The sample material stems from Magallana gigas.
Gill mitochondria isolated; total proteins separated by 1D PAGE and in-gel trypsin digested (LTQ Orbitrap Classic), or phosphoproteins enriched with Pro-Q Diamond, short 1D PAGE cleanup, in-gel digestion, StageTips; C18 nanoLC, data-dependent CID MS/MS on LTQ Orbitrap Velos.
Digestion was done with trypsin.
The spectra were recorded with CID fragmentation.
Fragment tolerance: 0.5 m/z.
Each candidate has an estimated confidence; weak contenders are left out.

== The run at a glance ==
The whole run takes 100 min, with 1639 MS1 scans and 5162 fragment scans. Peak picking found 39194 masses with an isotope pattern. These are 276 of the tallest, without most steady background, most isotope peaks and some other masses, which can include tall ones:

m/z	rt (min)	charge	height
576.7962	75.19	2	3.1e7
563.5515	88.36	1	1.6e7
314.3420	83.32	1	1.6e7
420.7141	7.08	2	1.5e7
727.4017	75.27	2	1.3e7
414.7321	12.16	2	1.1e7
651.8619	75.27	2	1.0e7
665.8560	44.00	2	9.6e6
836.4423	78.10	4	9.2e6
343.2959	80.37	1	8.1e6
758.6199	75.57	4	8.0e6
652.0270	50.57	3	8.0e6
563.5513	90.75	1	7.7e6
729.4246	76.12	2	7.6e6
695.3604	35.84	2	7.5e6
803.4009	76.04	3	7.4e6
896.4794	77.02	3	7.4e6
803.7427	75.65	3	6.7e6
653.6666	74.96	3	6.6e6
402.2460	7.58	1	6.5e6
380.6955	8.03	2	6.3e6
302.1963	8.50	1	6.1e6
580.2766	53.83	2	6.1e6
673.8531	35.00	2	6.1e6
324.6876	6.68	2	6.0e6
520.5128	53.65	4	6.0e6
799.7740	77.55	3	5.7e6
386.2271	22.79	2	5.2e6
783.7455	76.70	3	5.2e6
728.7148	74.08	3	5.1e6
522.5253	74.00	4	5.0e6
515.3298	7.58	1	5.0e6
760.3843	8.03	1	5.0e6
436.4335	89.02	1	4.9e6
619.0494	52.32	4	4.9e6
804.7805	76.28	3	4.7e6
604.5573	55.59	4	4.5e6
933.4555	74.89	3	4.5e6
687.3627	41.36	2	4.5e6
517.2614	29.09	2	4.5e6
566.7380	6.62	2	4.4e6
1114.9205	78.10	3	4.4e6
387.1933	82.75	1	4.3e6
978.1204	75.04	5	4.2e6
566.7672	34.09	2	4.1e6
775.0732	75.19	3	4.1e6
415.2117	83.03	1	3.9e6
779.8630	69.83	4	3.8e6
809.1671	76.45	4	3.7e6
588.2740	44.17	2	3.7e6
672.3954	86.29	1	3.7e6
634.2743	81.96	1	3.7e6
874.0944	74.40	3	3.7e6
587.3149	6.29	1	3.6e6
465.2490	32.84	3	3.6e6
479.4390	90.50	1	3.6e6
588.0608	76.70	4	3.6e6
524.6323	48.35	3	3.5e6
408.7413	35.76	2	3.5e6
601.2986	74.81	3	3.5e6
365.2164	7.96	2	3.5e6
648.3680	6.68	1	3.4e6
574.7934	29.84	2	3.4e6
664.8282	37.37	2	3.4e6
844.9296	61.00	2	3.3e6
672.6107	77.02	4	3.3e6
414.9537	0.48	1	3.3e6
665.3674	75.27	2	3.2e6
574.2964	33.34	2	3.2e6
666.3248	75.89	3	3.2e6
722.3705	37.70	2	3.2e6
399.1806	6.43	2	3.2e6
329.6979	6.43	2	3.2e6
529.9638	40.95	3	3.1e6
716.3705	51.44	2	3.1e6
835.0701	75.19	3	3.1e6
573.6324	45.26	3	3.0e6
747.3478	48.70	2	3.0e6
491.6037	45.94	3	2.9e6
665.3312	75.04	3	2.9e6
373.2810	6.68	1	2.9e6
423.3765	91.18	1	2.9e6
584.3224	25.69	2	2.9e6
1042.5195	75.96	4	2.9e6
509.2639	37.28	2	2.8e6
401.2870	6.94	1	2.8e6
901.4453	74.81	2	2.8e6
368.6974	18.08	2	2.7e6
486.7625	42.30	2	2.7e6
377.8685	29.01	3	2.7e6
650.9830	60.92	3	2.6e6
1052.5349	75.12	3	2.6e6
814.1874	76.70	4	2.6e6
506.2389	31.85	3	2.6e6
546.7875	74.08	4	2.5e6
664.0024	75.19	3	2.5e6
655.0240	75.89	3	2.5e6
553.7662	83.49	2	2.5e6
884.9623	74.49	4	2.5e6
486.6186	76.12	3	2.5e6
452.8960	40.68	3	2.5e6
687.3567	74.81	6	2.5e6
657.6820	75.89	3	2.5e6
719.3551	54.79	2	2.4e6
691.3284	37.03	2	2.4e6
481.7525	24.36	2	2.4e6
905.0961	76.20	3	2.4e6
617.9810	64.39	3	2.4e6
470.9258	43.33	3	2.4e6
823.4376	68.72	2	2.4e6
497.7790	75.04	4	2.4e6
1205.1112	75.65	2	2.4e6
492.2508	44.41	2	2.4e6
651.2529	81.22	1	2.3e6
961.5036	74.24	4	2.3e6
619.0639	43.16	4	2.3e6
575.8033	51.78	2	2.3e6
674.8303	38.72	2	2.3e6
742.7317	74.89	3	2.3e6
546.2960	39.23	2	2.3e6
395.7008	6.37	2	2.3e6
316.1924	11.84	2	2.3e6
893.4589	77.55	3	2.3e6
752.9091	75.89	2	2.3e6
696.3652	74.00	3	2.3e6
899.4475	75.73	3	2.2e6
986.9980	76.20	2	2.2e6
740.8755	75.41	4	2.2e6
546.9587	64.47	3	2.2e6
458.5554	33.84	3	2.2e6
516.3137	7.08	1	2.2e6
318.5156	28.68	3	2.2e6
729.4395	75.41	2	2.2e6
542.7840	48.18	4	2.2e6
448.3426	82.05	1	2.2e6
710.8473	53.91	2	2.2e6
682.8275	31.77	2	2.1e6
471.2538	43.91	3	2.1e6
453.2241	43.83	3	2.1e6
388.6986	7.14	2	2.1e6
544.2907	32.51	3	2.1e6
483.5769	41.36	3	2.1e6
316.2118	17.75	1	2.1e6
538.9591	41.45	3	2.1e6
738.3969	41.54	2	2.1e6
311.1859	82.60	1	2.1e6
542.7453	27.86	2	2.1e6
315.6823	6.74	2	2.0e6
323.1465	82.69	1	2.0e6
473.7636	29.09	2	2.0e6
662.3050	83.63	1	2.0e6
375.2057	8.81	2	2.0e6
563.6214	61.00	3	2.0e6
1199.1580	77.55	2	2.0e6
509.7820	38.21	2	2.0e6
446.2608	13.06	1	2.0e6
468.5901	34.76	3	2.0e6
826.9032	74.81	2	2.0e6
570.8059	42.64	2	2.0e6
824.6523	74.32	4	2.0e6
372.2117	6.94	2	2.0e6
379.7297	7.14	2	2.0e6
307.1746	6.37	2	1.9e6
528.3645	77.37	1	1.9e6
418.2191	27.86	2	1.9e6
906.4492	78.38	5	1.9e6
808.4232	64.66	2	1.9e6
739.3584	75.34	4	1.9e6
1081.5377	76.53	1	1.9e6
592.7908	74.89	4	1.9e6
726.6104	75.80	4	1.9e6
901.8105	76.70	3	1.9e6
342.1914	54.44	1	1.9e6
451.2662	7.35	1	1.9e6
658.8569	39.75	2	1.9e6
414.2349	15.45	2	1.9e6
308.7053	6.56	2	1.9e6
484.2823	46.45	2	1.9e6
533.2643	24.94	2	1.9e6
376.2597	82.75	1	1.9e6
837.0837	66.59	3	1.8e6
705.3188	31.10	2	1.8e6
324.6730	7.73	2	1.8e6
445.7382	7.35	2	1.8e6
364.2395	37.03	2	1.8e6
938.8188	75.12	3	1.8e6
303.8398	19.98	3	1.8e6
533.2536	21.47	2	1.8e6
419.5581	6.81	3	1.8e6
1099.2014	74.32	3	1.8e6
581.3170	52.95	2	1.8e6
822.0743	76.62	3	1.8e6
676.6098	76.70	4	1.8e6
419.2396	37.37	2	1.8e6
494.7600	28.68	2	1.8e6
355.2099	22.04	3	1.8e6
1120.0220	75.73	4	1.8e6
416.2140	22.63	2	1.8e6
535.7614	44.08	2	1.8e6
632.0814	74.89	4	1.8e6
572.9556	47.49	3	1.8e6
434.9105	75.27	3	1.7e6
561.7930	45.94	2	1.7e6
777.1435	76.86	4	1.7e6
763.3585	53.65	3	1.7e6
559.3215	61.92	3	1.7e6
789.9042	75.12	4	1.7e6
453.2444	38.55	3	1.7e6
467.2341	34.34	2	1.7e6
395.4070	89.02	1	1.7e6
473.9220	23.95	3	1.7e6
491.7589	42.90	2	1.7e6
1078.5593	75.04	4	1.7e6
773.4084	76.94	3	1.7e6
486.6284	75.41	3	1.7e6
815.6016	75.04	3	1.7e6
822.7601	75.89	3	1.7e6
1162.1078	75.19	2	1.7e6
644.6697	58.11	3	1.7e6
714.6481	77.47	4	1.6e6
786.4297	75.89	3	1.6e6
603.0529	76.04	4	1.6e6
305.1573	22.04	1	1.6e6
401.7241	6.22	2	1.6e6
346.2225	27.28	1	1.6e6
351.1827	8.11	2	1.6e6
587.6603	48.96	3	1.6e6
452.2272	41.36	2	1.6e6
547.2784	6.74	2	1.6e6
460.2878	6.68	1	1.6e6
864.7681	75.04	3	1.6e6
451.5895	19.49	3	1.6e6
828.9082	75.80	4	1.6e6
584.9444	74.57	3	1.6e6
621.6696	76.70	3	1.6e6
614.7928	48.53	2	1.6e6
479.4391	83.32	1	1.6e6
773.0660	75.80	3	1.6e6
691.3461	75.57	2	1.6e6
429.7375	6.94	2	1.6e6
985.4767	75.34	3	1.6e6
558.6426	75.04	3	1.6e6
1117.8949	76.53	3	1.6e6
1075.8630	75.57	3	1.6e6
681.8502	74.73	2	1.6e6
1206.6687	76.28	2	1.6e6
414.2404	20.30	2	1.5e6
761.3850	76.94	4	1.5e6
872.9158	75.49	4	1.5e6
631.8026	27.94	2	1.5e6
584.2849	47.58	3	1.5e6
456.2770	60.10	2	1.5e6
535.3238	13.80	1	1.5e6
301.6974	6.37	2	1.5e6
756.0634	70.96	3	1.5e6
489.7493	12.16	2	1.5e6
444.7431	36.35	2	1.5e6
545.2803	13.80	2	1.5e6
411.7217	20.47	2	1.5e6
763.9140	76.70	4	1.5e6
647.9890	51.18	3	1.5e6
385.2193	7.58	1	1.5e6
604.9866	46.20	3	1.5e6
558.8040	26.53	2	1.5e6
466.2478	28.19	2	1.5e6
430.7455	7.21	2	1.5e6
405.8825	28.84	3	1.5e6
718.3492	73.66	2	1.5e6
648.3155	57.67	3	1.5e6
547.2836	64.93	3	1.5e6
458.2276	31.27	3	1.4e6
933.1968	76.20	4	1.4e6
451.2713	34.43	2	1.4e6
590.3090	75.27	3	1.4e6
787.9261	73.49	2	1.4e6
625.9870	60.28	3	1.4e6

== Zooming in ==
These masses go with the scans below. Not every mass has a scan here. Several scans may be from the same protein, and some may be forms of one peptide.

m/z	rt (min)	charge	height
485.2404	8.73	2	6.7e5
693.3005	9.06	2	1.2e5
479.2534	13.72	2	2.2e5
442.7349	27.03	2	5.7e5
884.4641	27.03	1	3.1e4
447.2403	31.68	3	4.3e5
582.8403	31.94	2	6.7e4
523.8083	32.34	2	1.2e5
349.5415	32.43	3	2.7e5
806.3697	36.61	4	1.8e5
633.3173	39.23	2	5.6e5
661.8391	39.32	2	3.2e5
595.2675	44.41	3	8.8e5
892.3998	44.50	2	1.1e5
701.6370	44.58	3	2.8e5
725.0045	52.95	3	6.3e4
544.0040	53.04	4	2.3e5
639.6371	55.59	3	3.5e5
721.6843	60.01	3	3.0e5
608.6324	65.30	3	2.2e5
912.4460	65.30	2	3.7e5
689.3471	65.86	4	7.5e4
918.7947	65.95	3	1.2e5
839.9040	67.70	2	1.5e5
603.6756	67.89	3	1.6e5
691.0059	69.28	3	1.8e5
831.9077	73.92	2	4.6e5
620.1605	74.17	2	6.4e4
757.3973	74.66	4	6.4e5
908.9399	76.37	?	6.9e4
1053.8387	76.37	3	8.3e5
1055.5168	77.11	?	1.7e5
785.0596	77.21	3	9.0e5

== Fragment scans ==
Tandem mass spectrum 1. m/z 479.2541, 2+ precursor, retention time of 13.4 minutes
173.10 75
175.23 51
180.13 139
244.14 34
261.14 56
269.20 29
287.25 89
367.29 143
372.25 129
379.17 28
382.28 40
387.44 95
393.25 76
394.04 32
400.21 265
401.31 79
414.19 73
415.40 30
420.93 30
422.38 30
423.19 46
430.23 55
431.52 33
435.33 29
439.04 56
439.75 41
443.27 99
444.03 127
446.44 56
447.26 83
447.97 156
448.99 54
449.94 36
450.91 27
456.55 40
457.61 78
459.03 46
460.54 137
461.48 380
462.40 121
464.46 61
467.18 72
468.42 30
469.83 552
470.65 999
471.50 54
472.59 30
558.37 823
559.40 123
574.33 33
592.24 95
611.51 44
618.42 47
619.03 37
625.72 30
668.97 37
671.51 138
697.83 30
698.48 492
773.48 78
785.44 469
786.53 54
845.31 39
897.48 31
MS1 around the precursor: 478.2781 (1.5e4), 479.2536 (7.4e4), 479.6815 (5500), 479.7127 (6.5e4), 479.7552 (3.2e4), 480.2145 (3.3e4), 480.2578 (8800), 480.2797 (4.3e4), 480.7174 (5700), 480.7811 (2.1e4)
Annotation:
  461.48 y4
  558.37 y5
  671.51 y6
  785.44 y7
  444.03 y8^2+
  173.10 b2
  287.25 b3
  400.21 b4
  611.51 b6
  443.27 y4-H2O
  269.20 b3-H2O
  382.28 b4-H2O
  372.25 a4
  470.65 p-H2O^2+
  401.31 b4 iso1
  462.40 y4 iso1
  559.40 y5 iso1
  786.53 y7 iso1
Peptide: ATNLPNAEK (prob. 99%)
From: C2 domain-containing protein (A0A8W8J0S9, Magallana gigas)

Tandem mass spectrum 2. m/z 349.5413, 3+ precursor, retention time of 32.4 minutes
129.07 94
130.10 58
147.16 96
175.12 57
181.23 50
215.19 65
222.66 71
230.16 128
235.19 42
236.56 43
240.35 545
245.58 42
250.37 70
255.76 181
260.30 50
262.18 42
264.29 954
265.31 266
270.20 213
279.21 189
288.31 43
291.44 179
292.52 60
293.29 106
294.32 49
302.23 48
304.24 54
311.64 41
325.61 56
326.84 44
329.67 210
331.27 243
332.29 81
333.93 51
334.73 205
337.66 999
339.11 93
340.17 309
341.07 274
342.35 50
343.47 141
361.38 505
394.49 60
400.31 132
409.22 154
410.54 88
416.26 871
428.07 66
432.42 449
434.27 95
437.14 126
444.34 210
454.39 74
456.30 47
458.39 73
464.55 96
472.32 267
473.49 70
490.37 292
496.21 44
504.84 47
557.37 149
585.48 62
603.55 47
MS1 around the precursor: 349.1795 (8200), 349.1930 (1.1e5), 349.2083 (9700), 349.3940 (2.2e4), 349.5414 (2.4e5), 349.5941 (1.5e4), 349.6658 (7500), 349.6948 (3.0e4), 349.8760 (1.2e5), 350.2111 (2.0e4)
Annotation:
  147.16 y1
  260.30 y2
  361.38 y3
  490.37 y4
  603.55 y5
  302.23 y5^2+
  409.22 y7^2+
  230.16 b2
  444.34 b4
  222.66 b4^2+
  557.37 b5
  279.21 b5^2+
  270.20 b5-H2O^2+
  334.73 b6-H2O^2+
Peptide: TKVDLETLK (prob. 99%)
From: Endoplasmic reticulum transmembrane protein (A0A8W8LTP7, Magallana gigas)

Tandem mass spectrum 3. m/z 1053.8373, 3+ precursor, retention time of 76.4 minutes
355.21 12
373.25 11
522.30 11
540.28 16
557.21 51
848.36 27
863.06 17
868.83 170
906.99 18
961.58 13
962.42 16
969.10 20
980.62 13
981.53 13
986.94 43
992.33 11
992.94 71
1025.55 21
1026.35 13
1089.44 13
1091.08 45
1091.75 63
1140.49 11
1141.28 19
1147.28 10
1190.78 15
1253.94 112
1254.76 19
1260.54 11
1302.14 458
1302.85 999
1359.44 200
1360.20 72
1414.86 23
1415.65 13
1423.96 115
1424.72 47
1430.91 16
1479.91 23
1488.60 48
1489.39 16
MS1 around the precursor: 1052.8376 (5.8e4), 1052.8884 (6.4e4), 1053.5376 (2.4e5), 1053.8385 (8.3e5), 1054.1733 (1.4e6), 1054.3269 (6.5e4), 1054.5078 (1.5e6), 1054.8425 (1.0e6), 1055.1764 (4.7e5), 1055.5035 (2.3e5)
Annotation:
  848.36 y14^2+
  969.10 y16^2+
  1025.55 y17^2+
  1091.08 y18^2+
  1253.94 y21^2+
  1302.14 y22^2+
  868.83 y22^3+
  1359.44 y23^2+
  1423.96 y24^2+
  1488.60 y25^2+
  557.21 b5
Peptide: AIEENPPEVMIELFDYDKFGSNEFLGR (prob. 90%)
From: C2 domain-containing protein (A0A8W8J0S9, Magallana gigas)

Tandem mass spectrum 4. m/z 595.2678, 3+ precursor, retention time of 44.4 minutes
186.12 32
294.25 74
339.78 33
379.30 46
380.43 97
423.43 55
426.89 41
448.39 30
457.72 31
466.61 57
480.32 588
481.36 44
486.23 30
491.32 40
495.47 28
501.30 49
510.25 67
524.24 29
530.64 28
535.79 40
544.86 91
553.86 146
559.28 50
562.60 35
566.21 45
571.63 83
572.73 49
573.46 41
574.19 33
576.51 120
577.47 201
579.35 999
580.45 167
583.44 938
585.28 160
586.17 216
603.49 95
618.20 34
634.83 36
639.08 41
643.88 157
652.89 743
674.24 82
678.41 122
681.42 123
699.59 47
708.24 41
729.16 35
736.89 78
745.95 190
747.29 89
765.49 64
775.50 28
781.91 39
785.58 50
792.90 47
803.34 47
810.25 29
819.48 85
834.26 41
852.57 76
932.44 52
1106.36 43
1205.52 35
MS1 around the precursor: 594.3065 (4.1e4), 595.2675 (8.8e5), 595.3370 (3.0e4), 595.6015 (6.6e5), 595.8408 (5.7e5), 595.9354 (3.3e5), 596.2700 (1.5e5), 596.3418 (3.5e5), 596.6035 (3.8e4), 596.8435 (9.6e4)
Annotation:
  294.25 y2
  480.32 y4
  579.35 y5
  678.41 y6
  339.78 y6^2+
  765.49 y7
  852.57 y8
  426.89 y8^2+
  491.32 y9^2+
  576.51 y15^3+
  186.12 b2
  559.28 b5
  674.24 b6
  803.34 b7
  932.44 b8
  510.25 b9^2+
  1106.36 b10
  553.86 b10^2+
  1205.52 b11
  603.49 b11^2+
  652.89 b12^2+
  681.42 b13^2+
  745.95 b14^2+
  819.48 b15^2+
  544.86 b10-H2O^2+
  643.88 b12-H2O^2+
  736.89 b14-H2O^2+
  481.36 y4 iso1
  580.45 y5 iso1
Peptide: GKDEEDEESSVVGEFK (prob. 99%)
From: C2 domain-containing protein (A0A8W8J0S9, Magallana gigas)

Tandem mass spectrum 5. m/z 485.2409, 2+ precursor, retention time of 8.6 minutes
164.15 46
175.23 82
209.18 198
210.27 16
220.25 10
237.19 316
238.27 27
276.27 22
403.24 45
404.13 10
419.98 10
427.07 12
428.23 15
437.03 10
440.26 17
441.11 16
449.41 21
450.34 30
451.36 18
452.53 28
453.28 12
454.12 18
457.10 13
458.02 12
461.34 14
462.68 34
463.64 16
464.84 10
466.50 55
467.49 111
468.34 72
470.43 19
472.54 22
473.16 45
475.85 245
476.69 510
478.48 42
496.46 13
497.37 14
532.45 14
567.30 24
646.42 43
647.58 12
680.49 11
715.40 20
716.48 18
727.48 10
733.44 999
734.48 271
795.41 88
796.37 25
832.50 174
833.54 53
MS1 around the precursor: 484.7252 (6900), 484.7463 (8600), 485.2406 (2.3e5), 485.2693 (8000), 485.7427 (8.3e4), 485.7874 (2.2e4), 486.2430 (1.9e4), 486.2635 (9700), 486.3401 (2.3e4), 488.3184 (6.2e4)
Annotation:
  175.23 y1
  403.24 y3
  646.42 y5
  733.44 y6
  832.50 y7
  237.19 b2
  567.30 b5
  795.41 b7
  715.40 y6-H2O
  209.18 a2
  476.69 p-H2O^2+
  404.13 y3 iso1
  647.58 y5 iso1
  734.48 y6 iso1
  796.37 b7 iso1
  833.54 y7 iso1
Peptide: HVSNELDR (prob. 99%)
From: C2 domain-containing protein (A0A8W8J0S9, Magallana gigas)

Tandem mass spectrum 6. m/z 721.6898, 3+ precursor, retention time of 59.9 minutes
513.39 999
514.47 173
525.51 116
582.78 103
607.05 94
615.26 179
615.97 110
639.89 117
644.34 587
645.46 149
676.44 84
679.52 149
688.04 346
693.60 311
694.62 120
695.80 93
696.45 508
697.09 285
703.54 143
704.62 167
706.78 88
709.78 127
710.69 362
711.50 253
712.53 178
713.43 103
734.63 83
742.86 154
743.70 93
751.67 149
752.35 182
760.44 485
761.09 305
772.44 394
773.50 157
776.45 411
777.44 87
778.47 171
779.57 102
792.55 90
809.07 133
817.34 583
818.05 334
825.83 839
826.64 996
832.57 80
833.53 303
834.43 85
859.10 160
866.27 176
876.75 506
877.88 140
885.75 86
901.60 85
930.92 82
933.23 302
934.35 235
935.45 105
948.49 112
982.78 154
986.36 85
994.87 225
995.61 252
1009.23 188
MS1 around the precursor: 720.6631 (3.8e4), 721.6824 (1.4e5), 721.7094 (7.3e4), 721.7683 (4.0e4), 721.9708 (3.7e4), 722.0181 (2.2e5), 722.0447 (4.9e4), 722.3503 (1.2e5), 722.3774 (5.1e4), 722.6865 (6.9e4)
Annotation:
  513.39 y4
  644.34 y5
  772.44 y6
  525.51 b9^2+
  582.78 b10^2+
  639.89 b11^2+
  696.45 b12^2+
  760.44 b13^2+
  825.83 b14^2+
  930.92 b16^2+
  514.47 y4 iso1
  645.46 y5 iso1
  773.50 y6 iso1
Peptide: NHPFNPDNLDNLQMPLQR (prob. 90%)
From: NAD(P)H oxidase (H2O2-forming) (A0A8W8I9Z0, Magallana gigas)

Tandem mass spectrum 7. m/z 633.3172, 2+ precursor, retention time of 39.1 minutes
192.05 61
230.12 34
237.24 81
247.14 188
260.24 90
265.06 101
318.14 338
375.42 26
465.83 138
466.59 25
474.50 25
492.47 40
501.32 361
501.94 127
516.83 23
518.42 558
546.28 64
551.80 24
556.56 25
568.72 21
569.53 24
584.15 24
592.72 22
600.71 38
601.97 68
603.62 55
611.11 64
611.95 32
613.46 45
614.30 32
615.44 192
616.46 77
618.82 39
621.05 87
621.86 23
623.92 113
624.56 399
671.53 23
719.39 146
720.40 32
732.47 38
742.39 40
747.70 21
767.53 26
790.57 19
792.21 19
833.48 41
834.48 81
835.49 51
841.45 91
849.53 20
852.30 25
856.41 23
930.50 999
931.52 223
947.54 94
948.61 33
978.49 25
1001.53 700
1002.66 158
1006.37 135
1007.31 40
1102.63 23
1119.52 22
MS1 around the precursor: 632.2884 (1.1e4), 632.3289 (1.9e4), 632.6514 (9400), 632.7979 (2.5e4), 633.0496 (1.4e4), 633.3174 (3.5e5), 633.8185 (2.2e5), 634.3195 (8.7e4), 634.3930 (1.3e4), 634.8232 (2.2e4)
Annotation:
  260.24 y2
  732.47 y6
  833.48 y7
  930.50 y8
  465.83 y8^2+
  1001.53 y9
  501.32 y9^2+
  1102.63 y10
  551.80 y10^2+
  265.06 b2
  792.21 b7
  1006.37 b9
  1119.52 b10
  247.14 b2-H2O
  318.14 b3-H2O
  237.24 a2
  978.49 a9
  624.56 p-H2O^2+
  931.52 y8 iso1
  1002.66 y9 iso1
  1007.31 b9 iso1
Peptide: YTAPTEEVDLK (prob. 99%)
From: a variant or close relative of Endoplasmic reticulum transmembrane protein (A0A8W8LTP7, Magallana gigas)

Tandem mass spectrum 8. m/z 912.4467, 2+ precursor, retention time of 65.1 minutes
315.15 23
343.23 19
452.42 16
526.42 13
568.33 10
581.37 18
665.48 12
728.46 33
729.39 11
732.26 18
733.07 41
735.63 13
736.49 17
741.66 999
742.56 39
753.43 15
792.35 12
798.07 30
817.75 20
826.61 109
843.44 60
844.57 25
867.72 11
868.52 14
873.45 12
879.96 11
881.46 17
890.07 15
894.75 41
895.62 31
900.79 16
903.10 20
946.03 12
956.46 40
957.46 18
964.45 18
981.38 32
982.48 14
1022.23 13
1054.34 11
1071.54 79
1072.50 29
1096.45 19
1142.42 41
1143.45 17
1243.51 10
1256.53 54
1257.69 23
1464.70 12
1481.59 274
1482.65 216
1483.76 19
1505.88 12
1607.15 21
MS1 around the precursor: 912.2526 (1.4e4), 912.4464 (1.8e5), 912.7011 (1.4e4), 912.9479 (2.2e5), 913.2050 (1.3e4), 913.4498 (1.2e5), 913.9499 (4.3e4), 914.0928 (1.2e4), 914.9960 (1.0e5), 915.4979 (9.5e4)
Annotation:
  728.46 y6
  843.44 y7
  956.46 y8
  1071.54 y9
  1142.42 y10
  1256.53 y11
  1481.59 y13
  741.66 y13^2+
  798.07 y14^2+
  826.61 y15^2+
  981.38 b10
  315.15 a4
  729.39 y6 iso1
  844.57 y7 iso1
  957.46 y8 iso1
  982.48 b10 iso1
  1072.50 y9 iso1
  1143.45 y10 iso1
  1257.69 y11 iso1
  1482.65 y13 iso1
Peptide: TAGLPQNADIDFESFAK (prob. 99%)
From: NAD(P)H oxidase (H2O2-forming) (A0A8W8I9Z0, Magallana gigas)

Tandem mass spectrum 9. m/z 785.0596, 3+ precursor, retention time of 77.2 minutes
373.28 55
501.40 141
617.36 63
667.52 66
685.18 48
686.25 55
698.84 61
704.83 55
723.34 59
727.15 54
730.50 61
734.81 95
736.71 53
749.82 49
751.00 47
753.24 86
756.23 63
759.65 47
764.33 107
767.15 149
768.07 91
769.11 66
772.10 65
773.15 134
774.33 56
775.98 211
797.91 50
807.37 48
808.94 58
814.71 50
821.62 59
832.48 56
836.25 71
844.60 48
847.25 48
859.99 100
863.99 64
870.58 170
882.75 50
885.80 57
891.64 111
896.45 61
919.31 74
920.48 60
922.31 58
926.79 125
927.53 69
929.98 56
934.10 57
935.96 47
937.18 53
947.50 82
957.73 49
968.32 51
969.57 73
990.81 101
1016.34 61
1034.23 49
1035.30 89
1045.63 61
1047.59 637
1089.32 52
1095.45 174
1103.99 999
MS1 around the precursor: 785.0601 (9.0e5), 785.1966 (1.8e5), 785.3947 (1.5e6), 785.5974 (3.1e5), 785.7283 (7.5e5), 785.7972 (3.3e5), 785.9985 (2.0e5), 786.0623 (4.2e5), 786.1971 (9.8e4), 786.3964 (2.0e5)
Annotation:
  373.28 y3
  501.40 y4
  891.64 y7
  832.48 b8
  870.58 b16^2+
  926.79 b17^2+
  990.81 b18^2+
  1103.99 b20^2+
  1047.59 y18^2+ or b19^2+
Peptide: TSATDVQEAMAEVENYLQILK (prob. 90%)
From: C2 domain-containing protein (A0A8W8J0S9, Magallana gigas)

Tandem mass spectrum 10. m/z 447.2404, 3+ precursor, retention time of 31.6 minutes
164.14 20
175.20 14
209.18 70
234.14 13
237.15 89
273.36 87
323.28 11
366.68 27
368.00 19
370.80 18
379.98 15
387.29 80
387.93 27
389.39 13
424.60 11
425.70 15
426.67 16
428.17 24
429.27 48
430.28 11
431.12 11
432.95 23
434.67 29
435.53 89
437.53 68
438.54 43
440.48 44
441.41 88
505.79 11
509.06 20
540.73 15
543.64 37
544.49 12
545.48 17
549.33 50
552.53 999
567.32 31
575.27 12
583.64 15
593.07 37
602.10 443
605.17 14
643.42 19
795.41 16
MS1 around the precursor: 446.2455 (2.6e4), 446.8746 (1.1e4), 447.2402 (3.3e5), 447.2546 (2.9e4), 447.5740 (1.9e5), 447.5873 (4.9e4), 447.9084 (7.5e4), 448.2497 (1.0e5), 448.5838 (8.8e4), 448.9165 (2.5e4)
Annotation:
  273.36 y4^2+
  387.29 y6^2+
  552.53 y9^2+
  602.10 y10^2+
  237.15 b2
  567.32 b5
  593.07 y10-H2O^2+
  549.33 b5-H2O
  209.18 a2
  441.41 p-H2O^3+
Peptide: HVSNELDRLTR (prob. 99%)
From: C2 domain-containing protein (A0A8W8J0S9, Magallana gigas)

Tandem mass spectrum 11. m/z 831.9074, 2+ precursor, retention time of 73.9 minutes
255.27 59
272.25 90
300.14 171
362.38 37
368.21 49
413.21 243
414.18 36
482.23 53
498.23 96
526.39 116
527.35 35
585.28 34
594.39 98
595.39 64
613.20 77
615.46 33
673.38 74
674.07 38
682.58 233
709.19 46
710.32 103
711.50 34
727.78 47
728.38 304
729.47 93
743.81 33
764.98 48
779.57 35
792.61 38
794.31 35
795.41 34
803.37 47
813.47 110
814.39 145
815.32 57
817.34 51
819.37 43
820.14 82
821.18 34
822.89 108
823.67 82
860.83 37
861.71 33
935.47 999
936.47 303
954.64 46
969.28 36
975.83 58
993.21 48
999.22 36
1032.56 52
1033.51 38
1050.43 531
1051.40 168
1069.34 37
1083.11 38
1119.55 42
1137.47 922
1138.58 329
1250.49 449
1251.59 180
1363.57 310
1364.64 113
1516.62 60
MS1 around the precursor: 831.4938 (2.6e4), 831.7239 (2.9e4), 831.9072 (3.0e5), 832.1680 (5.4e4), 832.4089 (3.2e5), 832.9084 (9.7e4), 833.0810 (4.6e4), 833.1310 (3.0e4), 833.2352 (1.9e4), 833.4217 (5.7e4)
Annotation:
  594.39 y6
  709.19 y7
  935.47 y9
  1050.43 y10
  1137.47 y11
  1250.49 y12
  1363.57 y13
  682.58 y13^2+
  300.14 b2
  413.21 b3
  526.39 b4
  728.38 b6
  1516.62 b14
  1032.56 y10-H2O
  1119.55 y11-H2O
  710.32 b6-H2O
  272.25 a2
  498.23 a4
  585.28 a5
  822.89 p-H2O^2+
  414.18 b3 iso1
  527.35 b4 iso1
  711.50 b6-H2O iso1
  729.47 b6 iso1
  936.47 y9 iso1
  1033.51 y10-H2O iso1
  1051.40 y10 iso1
  1138.58 y11 iso1
  1251.59 y12 iso1
  1364.64 y13 iso1
Peptide: WLLLSDPEDTMSGAK (prob. 99%)
From: C2 domain-containing protein (A0A8W8J0S9, Magallana gigas)

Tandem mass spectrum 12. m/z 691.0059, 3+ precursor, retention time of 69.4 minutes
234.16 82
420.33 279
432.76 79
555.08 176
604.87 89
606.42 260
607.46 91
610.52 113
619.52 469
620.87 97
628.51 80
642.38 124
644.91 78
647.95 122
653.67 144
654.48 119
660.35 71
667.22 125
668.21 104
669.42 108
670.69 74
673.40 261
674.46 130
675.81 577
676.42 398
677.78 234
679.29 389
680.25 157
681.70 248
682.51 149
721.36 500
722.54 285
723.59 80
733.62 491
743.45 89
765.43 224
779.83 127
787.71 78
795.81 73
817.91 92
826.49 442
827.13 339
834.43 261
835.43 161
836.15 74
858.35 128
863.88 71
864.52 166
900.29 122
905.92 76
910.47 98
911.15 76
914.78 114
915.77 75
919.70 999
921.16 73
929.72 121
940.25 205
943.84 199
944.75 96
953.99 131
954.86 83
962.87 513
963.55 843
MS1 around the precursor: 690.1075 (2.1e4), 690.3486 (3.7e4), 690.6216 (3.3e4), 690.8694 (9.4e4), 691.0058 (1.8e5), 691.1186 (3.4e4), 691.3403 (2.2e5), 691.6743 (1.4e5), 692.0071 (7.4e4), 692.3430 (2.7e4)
Annotation:
  234.16 y2
  420.33 y3
  606.42 y4
  721.36 y5
  834.43 y6
  963.55 y7
  765.43 b7
  864.52 b8
  432.76 b8^2+
  555.08 b10^2+
  619.52 b11^2+
  675.81 b12^2+
  733.62 b13^2+
  826.49 b14^2+
  919.70 b15^2+
  962.87 b16^2+
  644.91 y10-H2O^2+
  610.52 b11-H2O^2+
  910.47 b15-H2O^2+
  953.99 b16-H2O^2+
  607.46 y4 iso1
  722.54 y5 iso1
  835.43 y6 iso1
Peptide: KVEPDPVVDEEIDWWSK (prob. 99%)
From: a variant or close relative of C2 domain-containing protein (A0A8W8J0S9, Magallana gigas)

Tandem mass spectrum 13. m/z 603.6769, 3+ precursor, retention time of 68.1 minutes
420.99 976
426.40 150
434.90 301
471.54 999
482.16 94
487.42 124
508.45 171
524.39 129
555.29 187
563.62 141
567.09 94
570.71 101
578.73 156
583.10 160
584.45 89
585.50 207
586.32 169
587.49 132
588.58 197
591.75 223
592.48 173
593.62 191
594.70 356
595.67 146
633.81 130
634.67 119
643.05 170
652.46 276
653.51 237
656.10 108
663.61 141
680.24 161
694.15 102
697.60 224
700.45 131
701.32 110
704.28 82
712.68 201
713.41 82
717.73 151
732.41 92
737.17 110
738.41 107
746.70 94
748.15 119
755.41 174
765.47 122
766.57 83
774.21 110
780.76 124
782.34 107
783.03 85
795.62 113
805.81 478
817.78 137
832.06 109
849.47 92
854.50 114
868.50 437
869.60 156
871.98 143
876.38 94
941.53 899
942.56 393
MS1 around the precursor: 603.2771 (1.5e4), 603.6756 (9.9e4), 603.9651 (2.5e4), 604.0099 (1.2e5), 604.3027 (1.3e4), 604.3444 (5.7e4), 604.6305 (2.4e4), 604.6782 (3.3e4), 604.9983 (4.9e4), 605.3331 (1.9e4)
Annotation:
  487.42 y4
  941.53 y8
  471.54 y8^2+
  656.10 y11^2+
  712.68 y12^2+
  748.15 y13^2+
  805.81 y14^2+
  755.41 b7
  868.50 b8
  434.90 b8^2+
  832.06 b15^2+
  942.56 y8 iso1
Peptide: AQDAIQKIPDIENLIK (prob. 95%)
From: Laminin subunit gamma-1 (A0A8W8L3F9, Magallana gigas)

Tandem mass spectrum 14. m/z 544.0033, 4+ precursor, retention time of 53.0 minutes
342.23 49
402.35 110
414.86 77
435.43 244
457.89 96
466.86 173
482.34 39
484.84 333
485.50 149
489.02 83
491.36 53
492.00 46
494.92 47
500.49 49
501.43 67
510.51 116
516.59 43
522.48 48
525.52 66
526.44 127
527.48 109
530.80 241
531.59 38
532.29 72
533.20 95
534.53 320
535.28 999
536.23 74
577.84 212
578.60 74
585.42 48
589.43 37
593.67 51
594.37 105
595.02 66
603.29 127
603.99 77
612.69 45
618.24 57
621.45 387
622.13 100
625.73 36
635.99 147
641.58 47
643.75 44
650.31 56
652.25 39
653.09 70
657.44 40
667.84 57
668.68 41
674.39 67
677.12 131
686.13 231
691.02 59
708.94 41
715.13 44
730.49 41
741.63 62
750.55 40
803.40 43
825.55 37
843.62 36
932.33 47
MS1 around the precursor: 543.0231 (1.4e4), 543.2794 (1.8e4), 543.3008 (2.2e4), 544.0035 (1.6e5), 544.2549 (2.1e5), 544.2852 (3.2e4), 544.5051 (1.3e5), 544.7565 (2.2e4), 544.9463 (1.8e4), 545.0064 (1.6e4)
Relative to scan 4, this peptide measures about 389.20 Da heavier. The peaks in common include scan 4's b6, b7, b8, b9^2+ and b11^2+. Shifted by that mass, divided by the ion's charge: that scan's y6^2+ to 534.53 (y10^2+ here), y8^2+ to 621.45 (y12^2+ here), y9^2+ to 686.13 (y13^2+ here).
Annotation:
  435.43 y8^2+
  484.84 y9^2+
  534.53 y10^2+
  577.84 y11^2+
  621.45 y12^2+
  686.13 y13^2+
  674.39 b6
  803.40 b7
  402.35 b7^2+
  932.33 b8
  466.86 b8^2+
  510.51 b9^2+
  603.29 b11^2+
  594.37 b11-H2O^2+
  457.89 y13^3+ or b8-H2O^2+
Peptide: GKDEEDEESSVVGEFKGGFK (prob. 99%)
From: C2 domain-containing protein (A0A8W8J0S9, Magallana gigas)

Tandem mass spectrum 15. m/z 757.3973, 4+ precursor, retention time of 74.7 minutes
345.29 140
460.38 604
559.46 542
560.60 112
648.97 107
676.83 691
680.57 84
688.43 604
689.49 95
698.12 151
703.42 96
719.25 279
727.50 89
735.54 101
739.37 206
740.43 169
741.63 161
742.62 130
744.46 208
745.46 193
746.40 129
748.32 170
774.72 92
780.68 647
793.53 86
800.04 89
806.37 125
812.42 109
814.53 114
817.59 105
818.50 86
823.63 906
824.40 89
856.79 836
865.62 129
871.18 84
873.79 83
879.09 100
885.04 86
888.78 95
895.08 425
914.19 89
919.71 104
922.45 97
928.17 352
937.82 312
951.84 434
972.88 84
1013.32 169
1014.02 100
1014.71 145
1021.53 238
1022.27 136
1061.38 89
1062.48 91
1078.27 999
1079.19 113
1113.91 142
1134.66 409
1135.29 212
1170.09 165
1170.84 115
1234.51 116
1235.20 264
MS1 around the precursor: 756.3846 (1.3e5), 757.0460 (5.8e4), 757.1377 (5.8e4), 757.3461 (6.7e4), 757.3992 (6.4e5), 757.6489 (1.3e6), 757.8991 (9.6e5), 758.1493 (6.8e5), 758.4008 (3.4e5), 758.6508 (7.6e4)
Annotation:
  345.29 y3
  460.38 y4
  559.46 y5
  688.43 y6
  814.53 y22^3+
  871.18 y24^3+
  937.82 y26^3+
  1021.53 b19^2+
  1078.27 b20^2+
  1134.66 b21^2+
  1170.09 b22^2+
  780.68 b22^3+
  823.63 b23^3+
  895.08 b25^3+
  928.17 b26^3+
  951.84 b27^3+
  856.79 b24^3+ or y15^2+
  914.19 y16^2+ or y25^3+
  560.60 y5 iso1
  689.49 y6 iso1
Peptide: SEAEGLLDSGIKNQQKVDELLAEVDVAR (prob. 99%)
From: Laminin subunit gamma-1 (A0A8W8L3F9, Magallana gigas)

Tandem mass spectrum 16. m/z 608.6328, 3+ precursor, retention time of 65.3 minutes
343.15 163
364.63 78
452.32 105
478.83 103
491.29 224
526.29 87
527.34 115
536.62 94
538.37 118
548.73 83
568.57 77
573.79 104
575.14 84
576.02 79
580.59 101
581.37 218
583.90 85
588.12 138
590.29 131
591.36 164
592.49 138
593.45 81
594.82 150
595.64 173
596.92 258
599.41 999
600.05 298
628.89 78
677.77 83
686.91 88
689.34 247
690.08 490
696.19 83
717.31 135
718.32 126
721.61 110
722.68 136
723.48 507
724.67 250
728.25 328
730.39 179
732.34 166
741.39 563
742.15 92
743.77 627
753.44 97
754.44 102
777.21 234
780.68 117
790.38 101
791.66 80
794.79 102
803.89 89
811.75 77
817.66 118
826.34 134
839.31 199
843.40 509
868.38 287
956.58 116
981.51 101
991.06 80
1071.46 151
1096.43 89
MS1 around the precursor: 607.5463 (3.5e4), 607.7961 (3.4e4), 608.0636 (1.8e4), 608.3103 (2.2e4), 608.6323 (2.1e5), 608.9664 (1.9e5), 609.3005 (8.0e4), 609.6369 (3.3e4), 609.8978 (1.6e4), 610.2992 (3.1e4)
The same neutral mass as scan 8, in a different charge state and at about the same time. Shared peaks include that scan's b10, y6, y7, y9 and y13^2+.
Annotation:
  452.32 y4
  581.37 y5
  728.25 y6
  364.63 y6^2+
  843.40 y7
  478.83 y8^2+
  1071.46 y9
  628.89 y11^2+
  741.39 y13^2+
  343.15 b4
  753.44 b8
  868.38 b9
  981.51 b10
  491.29 b10^2+
  1096.43 b11
  548.73 b11^2+
  686.91 b13^2+
  730.39 b14^2+
  803.89 b15^2+
  839.31 b16^2+
  826.34 y15^2+ or y7-NH3
Peptide: TAGLPQNADIDFESFAK (prob. 99%)
From: NAD(P)H oxidase (H2O2-forming) (A0A8W8I9Z0, Magallana gigas)

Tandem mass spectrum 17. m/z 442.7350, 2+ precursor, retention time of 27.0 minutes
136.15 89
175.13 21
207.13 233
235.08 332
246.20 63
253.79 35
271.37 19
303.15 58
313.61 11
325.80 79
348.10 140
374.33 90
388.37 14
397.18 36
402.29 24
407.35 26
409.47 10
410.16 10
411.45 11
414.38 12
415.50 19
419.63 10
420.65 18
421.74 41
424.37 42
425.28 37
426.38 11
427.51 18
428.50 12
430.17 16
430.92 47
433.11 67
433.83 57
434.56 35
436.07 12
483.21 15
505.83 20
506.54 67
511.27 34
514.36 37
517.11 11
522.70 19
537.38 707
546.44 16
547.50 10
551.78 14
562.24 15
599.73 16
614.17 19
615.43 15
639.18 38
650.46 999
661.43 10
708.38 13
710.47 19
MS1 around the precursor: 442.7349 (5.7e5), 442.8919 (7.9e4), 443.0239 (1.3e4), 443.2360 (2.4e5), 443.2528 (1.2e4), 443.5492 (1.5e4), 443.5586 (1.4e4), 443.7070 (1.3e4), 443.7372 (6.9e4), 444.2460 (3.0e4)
Annotation:
  175.13 y1
  246.20 y2
  374.33 y3
  537.38 y4
  650.46 y5
  325.80 y5^2+
  407.35 y6^2+
  235.08 b2
  348.10 b3
  511.27 b4
  639.18 b5
  207.13 a2
  433.83 p-H2O^2+
  136.15 Y immonium
Peptide: AYIYQAR (prob. 99%)
From: C2 domain-containing protein (A0A8W8J0S9, Magallana gigas)

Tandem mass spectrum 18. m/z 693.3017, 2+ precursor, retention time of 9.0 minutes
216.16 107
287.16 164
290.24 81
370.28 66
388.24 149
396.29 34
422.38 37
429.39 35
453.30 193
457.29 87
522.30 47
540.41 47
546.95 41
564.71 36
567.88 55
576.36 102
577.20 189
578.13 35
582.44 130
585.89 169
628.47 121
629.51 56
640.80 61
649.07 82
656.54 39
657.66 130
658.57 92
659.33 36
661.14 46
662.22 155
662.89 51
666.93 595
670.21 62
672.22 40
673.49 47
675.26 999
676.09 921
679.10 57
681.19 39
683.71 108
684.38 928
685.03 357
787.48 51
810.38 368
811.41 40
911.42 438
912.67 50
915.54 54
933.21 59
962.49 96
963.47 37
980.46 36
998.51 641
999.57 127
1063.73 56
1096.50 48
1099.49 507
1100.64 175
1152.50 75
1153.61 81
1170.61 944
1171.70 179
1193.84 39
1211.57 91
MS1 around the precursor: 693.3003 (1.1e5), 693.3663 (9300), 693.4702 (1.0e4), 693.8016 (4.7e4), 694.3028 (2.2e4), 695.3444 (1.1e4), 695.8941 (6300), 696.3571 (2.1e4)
Annotation:
  290.24 y2
  453.30 y3
  582.44 y4
  810.38 y6
  911.42 y7
  998.51 y8
  1099.49 y9
  1170.61 y10
  585.89 y10^2+
  216.16 b2
  287.16 b3
  388.24 b4
  576.36 b6
  1096.50 b10
  1211.57 b11
  980.46 y8-H2O
  1152.50 y10-H2O
  1153.61 y10-NH3
  370.28 b4-H2O
  457.29 b5-H2O
  787.48 b8-NH3
  915.54 b9-H2O
  684.38 p-H2O^2+
  811.41 y6 iso1
  999.57 y8 iso1
  1100.64 y9 iso1
  1171.70 y10 iso1
Peptide: SQATSTNNEYDR (prob. 99%)
From: Endoplasmic reticulum transmembrane protein (A0A8W8LTP7, Magallana gigas)

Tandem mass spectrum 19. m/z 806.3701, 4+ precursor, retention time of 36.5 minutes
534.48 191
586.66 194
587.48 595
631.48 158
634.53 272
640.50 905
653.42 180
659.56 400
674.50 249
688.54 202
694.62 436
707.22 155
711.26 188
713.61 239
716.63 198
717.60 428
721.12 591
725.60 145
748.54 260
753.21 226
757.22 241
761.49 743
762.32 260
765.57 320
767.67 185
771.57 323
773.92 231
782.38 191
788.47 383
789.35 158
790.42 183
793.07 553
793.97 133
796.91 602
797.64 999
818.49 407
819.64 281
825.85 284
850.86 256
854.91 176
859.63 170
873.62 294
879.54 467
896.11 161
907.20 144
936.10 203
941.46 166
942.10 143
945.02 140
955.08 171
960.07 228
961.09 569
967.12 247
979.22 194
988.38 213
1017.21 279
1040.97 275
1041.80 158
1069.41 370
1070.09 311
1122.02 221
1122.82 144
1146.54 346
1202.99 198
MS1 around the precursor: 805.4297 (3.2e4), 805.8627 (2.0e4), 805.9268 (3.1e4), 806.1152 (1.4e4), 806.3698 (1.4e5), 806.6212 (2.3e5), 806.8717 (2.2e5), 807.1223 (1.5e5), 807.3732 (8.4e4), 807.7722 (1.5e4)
Annotation: no ion series assigned
Peptide: unknown

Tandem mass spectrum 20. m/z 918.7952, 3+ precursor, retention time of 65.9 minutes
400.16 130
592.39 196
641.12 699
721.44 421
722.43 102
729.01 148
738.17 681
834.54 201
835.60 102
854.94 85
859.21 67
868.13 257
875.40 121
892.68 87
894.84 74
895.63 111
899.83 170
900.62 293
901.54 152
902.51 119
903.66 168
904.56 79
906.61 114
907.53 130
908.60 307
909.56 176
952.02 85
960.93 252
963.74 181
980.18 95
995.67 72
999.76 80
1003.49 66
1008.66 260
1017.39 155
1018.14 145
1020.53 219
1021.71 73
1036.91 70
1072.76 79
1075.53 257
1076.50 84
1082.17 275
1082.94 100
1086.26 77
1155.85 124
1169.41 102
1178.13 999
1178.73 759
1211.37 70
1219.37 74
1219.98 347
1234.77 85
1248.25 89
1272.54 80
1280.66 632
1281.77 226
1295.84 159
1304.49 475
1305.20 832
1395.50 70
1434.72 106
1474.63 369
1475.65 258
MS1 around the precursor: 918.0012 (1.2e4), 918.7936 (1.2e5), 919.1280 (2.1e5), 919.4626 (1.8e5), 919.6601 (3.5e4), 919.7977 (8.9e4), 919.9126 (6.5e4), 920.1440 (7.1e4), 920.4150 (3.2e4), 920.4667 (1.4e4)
Annotation:
  592.39 y5
  721.44 y6
  834.54 y7
  1020.53 y9
  1280.66 y11
  641.12 y11^2+
  908.60 y16^2+
  1036.91 y18^2+
  1072.76 y19^2+
  1178.13 y21^2+
  1234.77 y22^2+
  400.16 b4
  1272.54 b12
  1474.63 b14
  738.17 b14^2+
  868.13 b16^2+
  960.93 b18^2+
  1017.39 b19^2+
  1082.17 b20^2+
  1155.85 b21^2+
  1219.98 b22^2+
  1248.25 b23^2+
  1304.49 b24^2+
  1003.49 y9-NH3
  729.01 b14-H2O^2+
  952.02 b18-H2O^2+
  1008.66 b19-H2O^2+
  1295.84 b24-H2O^2+
  722.43 y6 iso1
  835.60 y7 iso1
  1021.71 y9 iso1
  1281.77 y11 iso1
  1475.65 b14 iso1
Peptide: ATNLPNAEKFGESDPYVSIEFQGIK (prob. 99%)
From: C2 domain-containing protein (A0A8W8J0S9, Magallana gigas)

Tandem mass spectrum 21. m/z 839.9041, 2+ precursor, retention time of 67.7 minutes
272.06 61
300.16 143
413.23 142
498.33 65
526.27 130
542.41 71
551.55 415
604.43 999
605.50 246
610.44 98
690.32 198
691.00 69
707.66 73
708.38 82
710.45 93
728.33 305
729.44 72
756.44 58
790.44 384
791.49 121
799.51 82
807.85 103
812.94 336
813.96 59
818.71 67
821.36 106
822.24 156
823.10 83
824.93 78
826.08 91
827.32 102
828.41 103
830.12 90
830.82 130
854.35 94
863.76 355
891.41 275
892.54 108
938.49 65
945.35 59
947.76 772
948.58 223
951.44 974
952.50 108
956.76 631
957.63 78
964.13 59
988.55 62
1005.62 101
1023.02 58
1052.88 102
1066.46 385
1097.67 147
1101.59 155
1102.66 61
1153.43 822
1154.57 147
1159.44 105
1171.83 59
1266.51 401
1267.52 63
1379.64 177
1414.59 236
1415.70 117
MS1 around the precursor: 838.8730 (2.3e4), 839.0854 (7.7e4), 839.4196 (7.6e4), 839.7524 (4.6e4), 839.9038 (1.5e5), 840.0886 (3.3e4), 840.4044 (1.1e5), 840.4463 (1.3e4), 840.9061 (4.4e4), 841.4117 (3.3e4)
Compared with scan 11, the neutral mass is about 15.99 Da heavier. Recurring here: that scan's b2, b3, b4 and b6. Moved by the same mass: scan 11's y6 to 610.44, y9 to 951.44, y10 to 1066.46, y11 to 1153.43, y12 to 1266.51.
Annotation:
  610.44 y6
  854.35 y8
  951.44 y9
  1066.46 y10
  1153.43 y11
  1266.51 y12
  1379.64 y13
  690.32 y13^2+
  300.16 b2
  413.23 b3
  526.27 b4
  728.33 b6
  710.45 b6-H2O
  272.06 a2
  498.33 a4
  830.82 p-H2O^2+
  729.44 b6 iso1
  952.50 y9 iso1
  1154.57 y11 iso1
  1267.52 y12 iso1
Peptide: WLLLSDPEDTM[Oxidation]SGAK (prob. 99%)
From: C2 domain-containing protein (A0A8W8J0S9, Magallana gigas)

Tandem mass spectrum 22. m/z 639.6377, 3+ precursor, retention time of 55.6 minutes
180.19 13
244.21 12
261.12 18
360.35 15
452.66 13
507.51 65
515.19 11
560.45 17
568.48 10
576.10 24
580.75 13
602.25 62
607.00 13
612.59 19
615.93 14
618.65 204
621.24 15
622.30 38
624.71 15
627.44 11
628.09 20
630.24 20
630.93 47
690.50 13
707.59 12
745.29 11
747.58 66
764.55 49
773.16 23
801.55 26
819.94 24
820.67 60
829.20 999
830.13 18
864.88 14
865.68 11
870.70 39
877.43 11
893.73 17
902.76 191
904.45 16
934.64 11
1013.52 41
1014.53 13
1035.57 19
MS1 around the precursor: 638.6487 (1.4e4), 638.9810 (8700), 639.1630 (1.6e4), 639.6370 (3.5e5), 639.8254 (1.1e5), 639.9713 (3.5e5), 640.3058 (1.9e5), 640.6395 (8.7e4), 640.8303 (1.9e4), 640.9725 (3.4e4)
Annotation:
  801.55 y6
  1013.52 y8
  507.51 y8^2+
  576.10 y9^2+
  747.58 y12^2+
  829.20 y13^2+
  902.76 y14^2+
  602.25 y14^3+
  773.16 b12^2+
  819.94 y13-H2O^2+
  1014.53 y8 iso1
Peptide: IM[Oxidation]YNNDHPDWNQILK (prob. 99%)
From: C2 domain-containing protein (A0A8W8J0S9, Magallana gigas)

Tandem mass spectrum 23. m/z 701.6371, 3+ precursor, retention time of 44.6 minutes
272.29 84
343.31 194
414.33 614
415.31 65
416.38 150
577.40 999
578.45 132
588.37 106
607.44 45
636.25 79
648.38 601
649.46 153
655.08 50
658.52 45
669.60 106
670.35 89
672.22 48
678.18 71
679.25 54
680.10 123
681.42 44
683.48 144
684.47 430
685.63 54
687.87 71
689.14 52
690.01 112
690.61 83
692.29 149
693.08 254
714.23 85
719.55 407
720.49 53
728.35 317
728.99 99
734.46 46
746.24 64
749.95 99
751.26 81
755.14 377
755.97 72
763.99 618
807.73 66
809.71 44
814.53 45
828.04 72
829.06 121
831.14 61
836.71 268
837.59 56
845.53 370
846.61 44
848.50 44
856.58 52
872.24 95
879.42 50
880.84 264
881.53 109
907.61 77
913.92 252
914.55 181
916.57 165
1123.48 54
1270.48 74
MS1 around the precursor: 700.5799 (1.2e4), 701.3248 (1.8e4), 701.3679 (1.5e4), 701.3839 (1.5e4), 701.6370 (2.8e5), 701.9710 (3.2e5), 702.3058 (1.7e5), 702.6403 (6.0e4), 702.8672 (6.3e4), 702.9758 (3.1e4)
Annotation:
  272.29 y2
  343.31 y3
  414.33 y4
  577.40 y5
  648.38 y6
  719.55 y7
  734.46 y13^2+
  856.58 y15^2+
  913.92 y16^2+
  636.25 b5
  751.26 b6
  879.42 b7
  1123.48 b9
  1270.48 b10
  693.08 b11^2+
  728.35 b12^2+
  763.99 b13^2+
  845.53 b14^2+
  880.84 b15^2+
  916.57 b16^2+
  755.14 b13-H2O^2+
  907.61 b16-H2O^2+
  415.31 y4 iso1
  578.45 y5 iso1
  649.46 y6 iso1
  720.49 y7 iso1
Peptide: FEDEDDKEDFNAAYAAPR (prob. 99%)
From: C2 domain-containing protein (A0A8W8J0S9, Magallana gigas)

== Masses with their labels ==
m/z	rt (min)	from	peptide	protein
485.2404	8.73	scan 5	HVSNELDR	C2 domain-containing protein (A0A8W8J0S9)
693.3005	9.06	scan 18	SQATSTNNEYDR	Endoplasmic reticulum transmembrane protein (A0A8W8LTP7)
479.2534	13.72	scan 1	ATNLPNAEK	C2 domain-containing protein (A0A8W8J0S9)
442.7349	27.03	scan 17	AYIYQAR	C2 domain-containing protein (A0A8W8J0S9)
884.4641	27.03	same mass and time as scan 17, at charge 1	AYIYQAR	C2 domain-containing protein (A0A8W8J0S9)
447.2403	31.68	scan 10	HVSNELDRLTR	C2 domain-containing protein (A0A8W8J0S9)
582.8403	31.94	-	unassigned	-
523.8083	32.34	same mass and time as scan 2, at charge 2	TKVDLETLK	Endoplasmic reticulum transmembrane protein (A0A8W8LTP7)
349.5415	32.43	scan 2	TKVDLETLK	Endoplasmic reticulum transmembrane protein (A0A8W8LTP7)
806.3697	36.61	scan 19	unassigned	-
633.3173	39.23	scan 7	YTAPTEEVDLK	a variant or close relative of Endoplasmic reticulum transmembrane protein (A0A8W8LTP7)
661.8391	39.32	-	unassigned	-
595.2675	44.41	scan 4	GKDEEDEESSVVGEFK	C2 domain-containing protein (A0A8W8J0S9)
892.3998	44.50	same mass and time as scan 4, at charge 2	GKDEEDEESSVVGEFK	C2 domain-containing protein (A0A8W8J0S9)
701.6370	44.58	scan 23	FEDEDDKEDFNAAYAAPR	C2 domain-containing protein (A0A8W8J0S9)
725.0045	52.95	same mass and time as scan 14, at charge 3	GKDEEDEESSVVGEFKGGFK	C2 domain-containing protein (A0A8W8J0S9)
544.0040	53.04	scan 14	GKDEEDEESSVVGEFKGGFK	C2 domain-containing protein (A0A8W8J0S9)
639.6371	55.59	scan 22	IM[Oxidation]YNNDHPDWNQILK	C2 domain-containing protein (A0A8W8J0S9)
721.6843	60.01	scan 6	NHPFNPDNLDNLQMPLQR	NAD(P)H oxidase (H2O2-forming) (A0A8W8I9Z0)
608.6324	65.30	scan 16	TAGLPQNADIDFESFAK	NAD(P)H oxidase (H2O2-forming) (A0A8W8I9Z0)
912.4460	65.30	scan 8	TAGLPQNADIDFESFAK	NAD(P)H oxidase (H2O2-forming) (A0A8W8I9Z0)
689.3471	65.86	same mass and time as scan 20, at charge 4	ATNLPNAEKFGESDPYVSIEFQGIK	C2 domain-containing protein (A0A8W8J0S9)
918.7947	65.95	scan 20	ATNLPNAEKFGESDPYVSIEFQGIK	C2 domain-containing protein (A0A8W8J0S9)
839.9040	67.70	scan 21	WLLLSDPEDTM[Oxidation]SGAK	C2 domain-containing protein (A0A8W8J0S9)
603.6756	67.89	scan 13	AQDAIQKIPDIENLIK	Laminin subunit gamma-1 (A0A8W8L3F9)
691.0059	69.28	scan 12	KVEPDPVVDEEIDWWSK	a variant or close relative of C2 domain-containing protein (A0A8W8J0S9)
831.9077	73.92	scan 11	WLLLSDPEDTMSGAK	C2 domain-containing protein (A0A8W8J0S9)
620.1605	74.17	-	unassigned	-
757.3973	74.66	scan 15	SEAEGLLDSGIKNQQKVDELLAEVDVAR	Laminin subunit gamma-1 (A0A8W8L3F9)
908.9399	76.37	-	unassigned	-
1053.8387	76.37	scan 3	AIEENPPEVMIELFDYDKFGSNEFLGR	C2 domain-containing protein (A0A8W8J0S9)
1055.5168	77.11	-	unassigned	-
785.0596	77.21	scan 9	TSATDVQEAMAEVENYLQILK	C2 domain-containing protein (A0A8W8J0S9)

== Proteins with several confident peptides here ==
- Scans 1, 3, 4, 5, 9, 10, 11, 12, 14, 17, 20, 21, 22 and 23: 13 peptides of C2 domain-containing protein (A0A8W8J0S9, Magallana gigas) or of its close relatives.
- Scans 2, 7 and 18: 3 peptides of Endoplasmic reticulum transmembrane protein (A0A8W8LTP7, Magallana gigas) or of its close relatives.
- Scans 6, 8 and 16: 2 peptides of NAD(P)H oxidase (H2O2-forming) (A0A8W8I9Z0, Magallana gigas). These scans cover residues 136-153 and 957-973 of its 1573 residues.
- Scans 13 and 15: 2 peptides of Laminin subunit gamma-1 (A0A8W8L3F9, Magallana gigas). These scans cover residues 1345-1372 and 1410-1425 of its 1638 residues.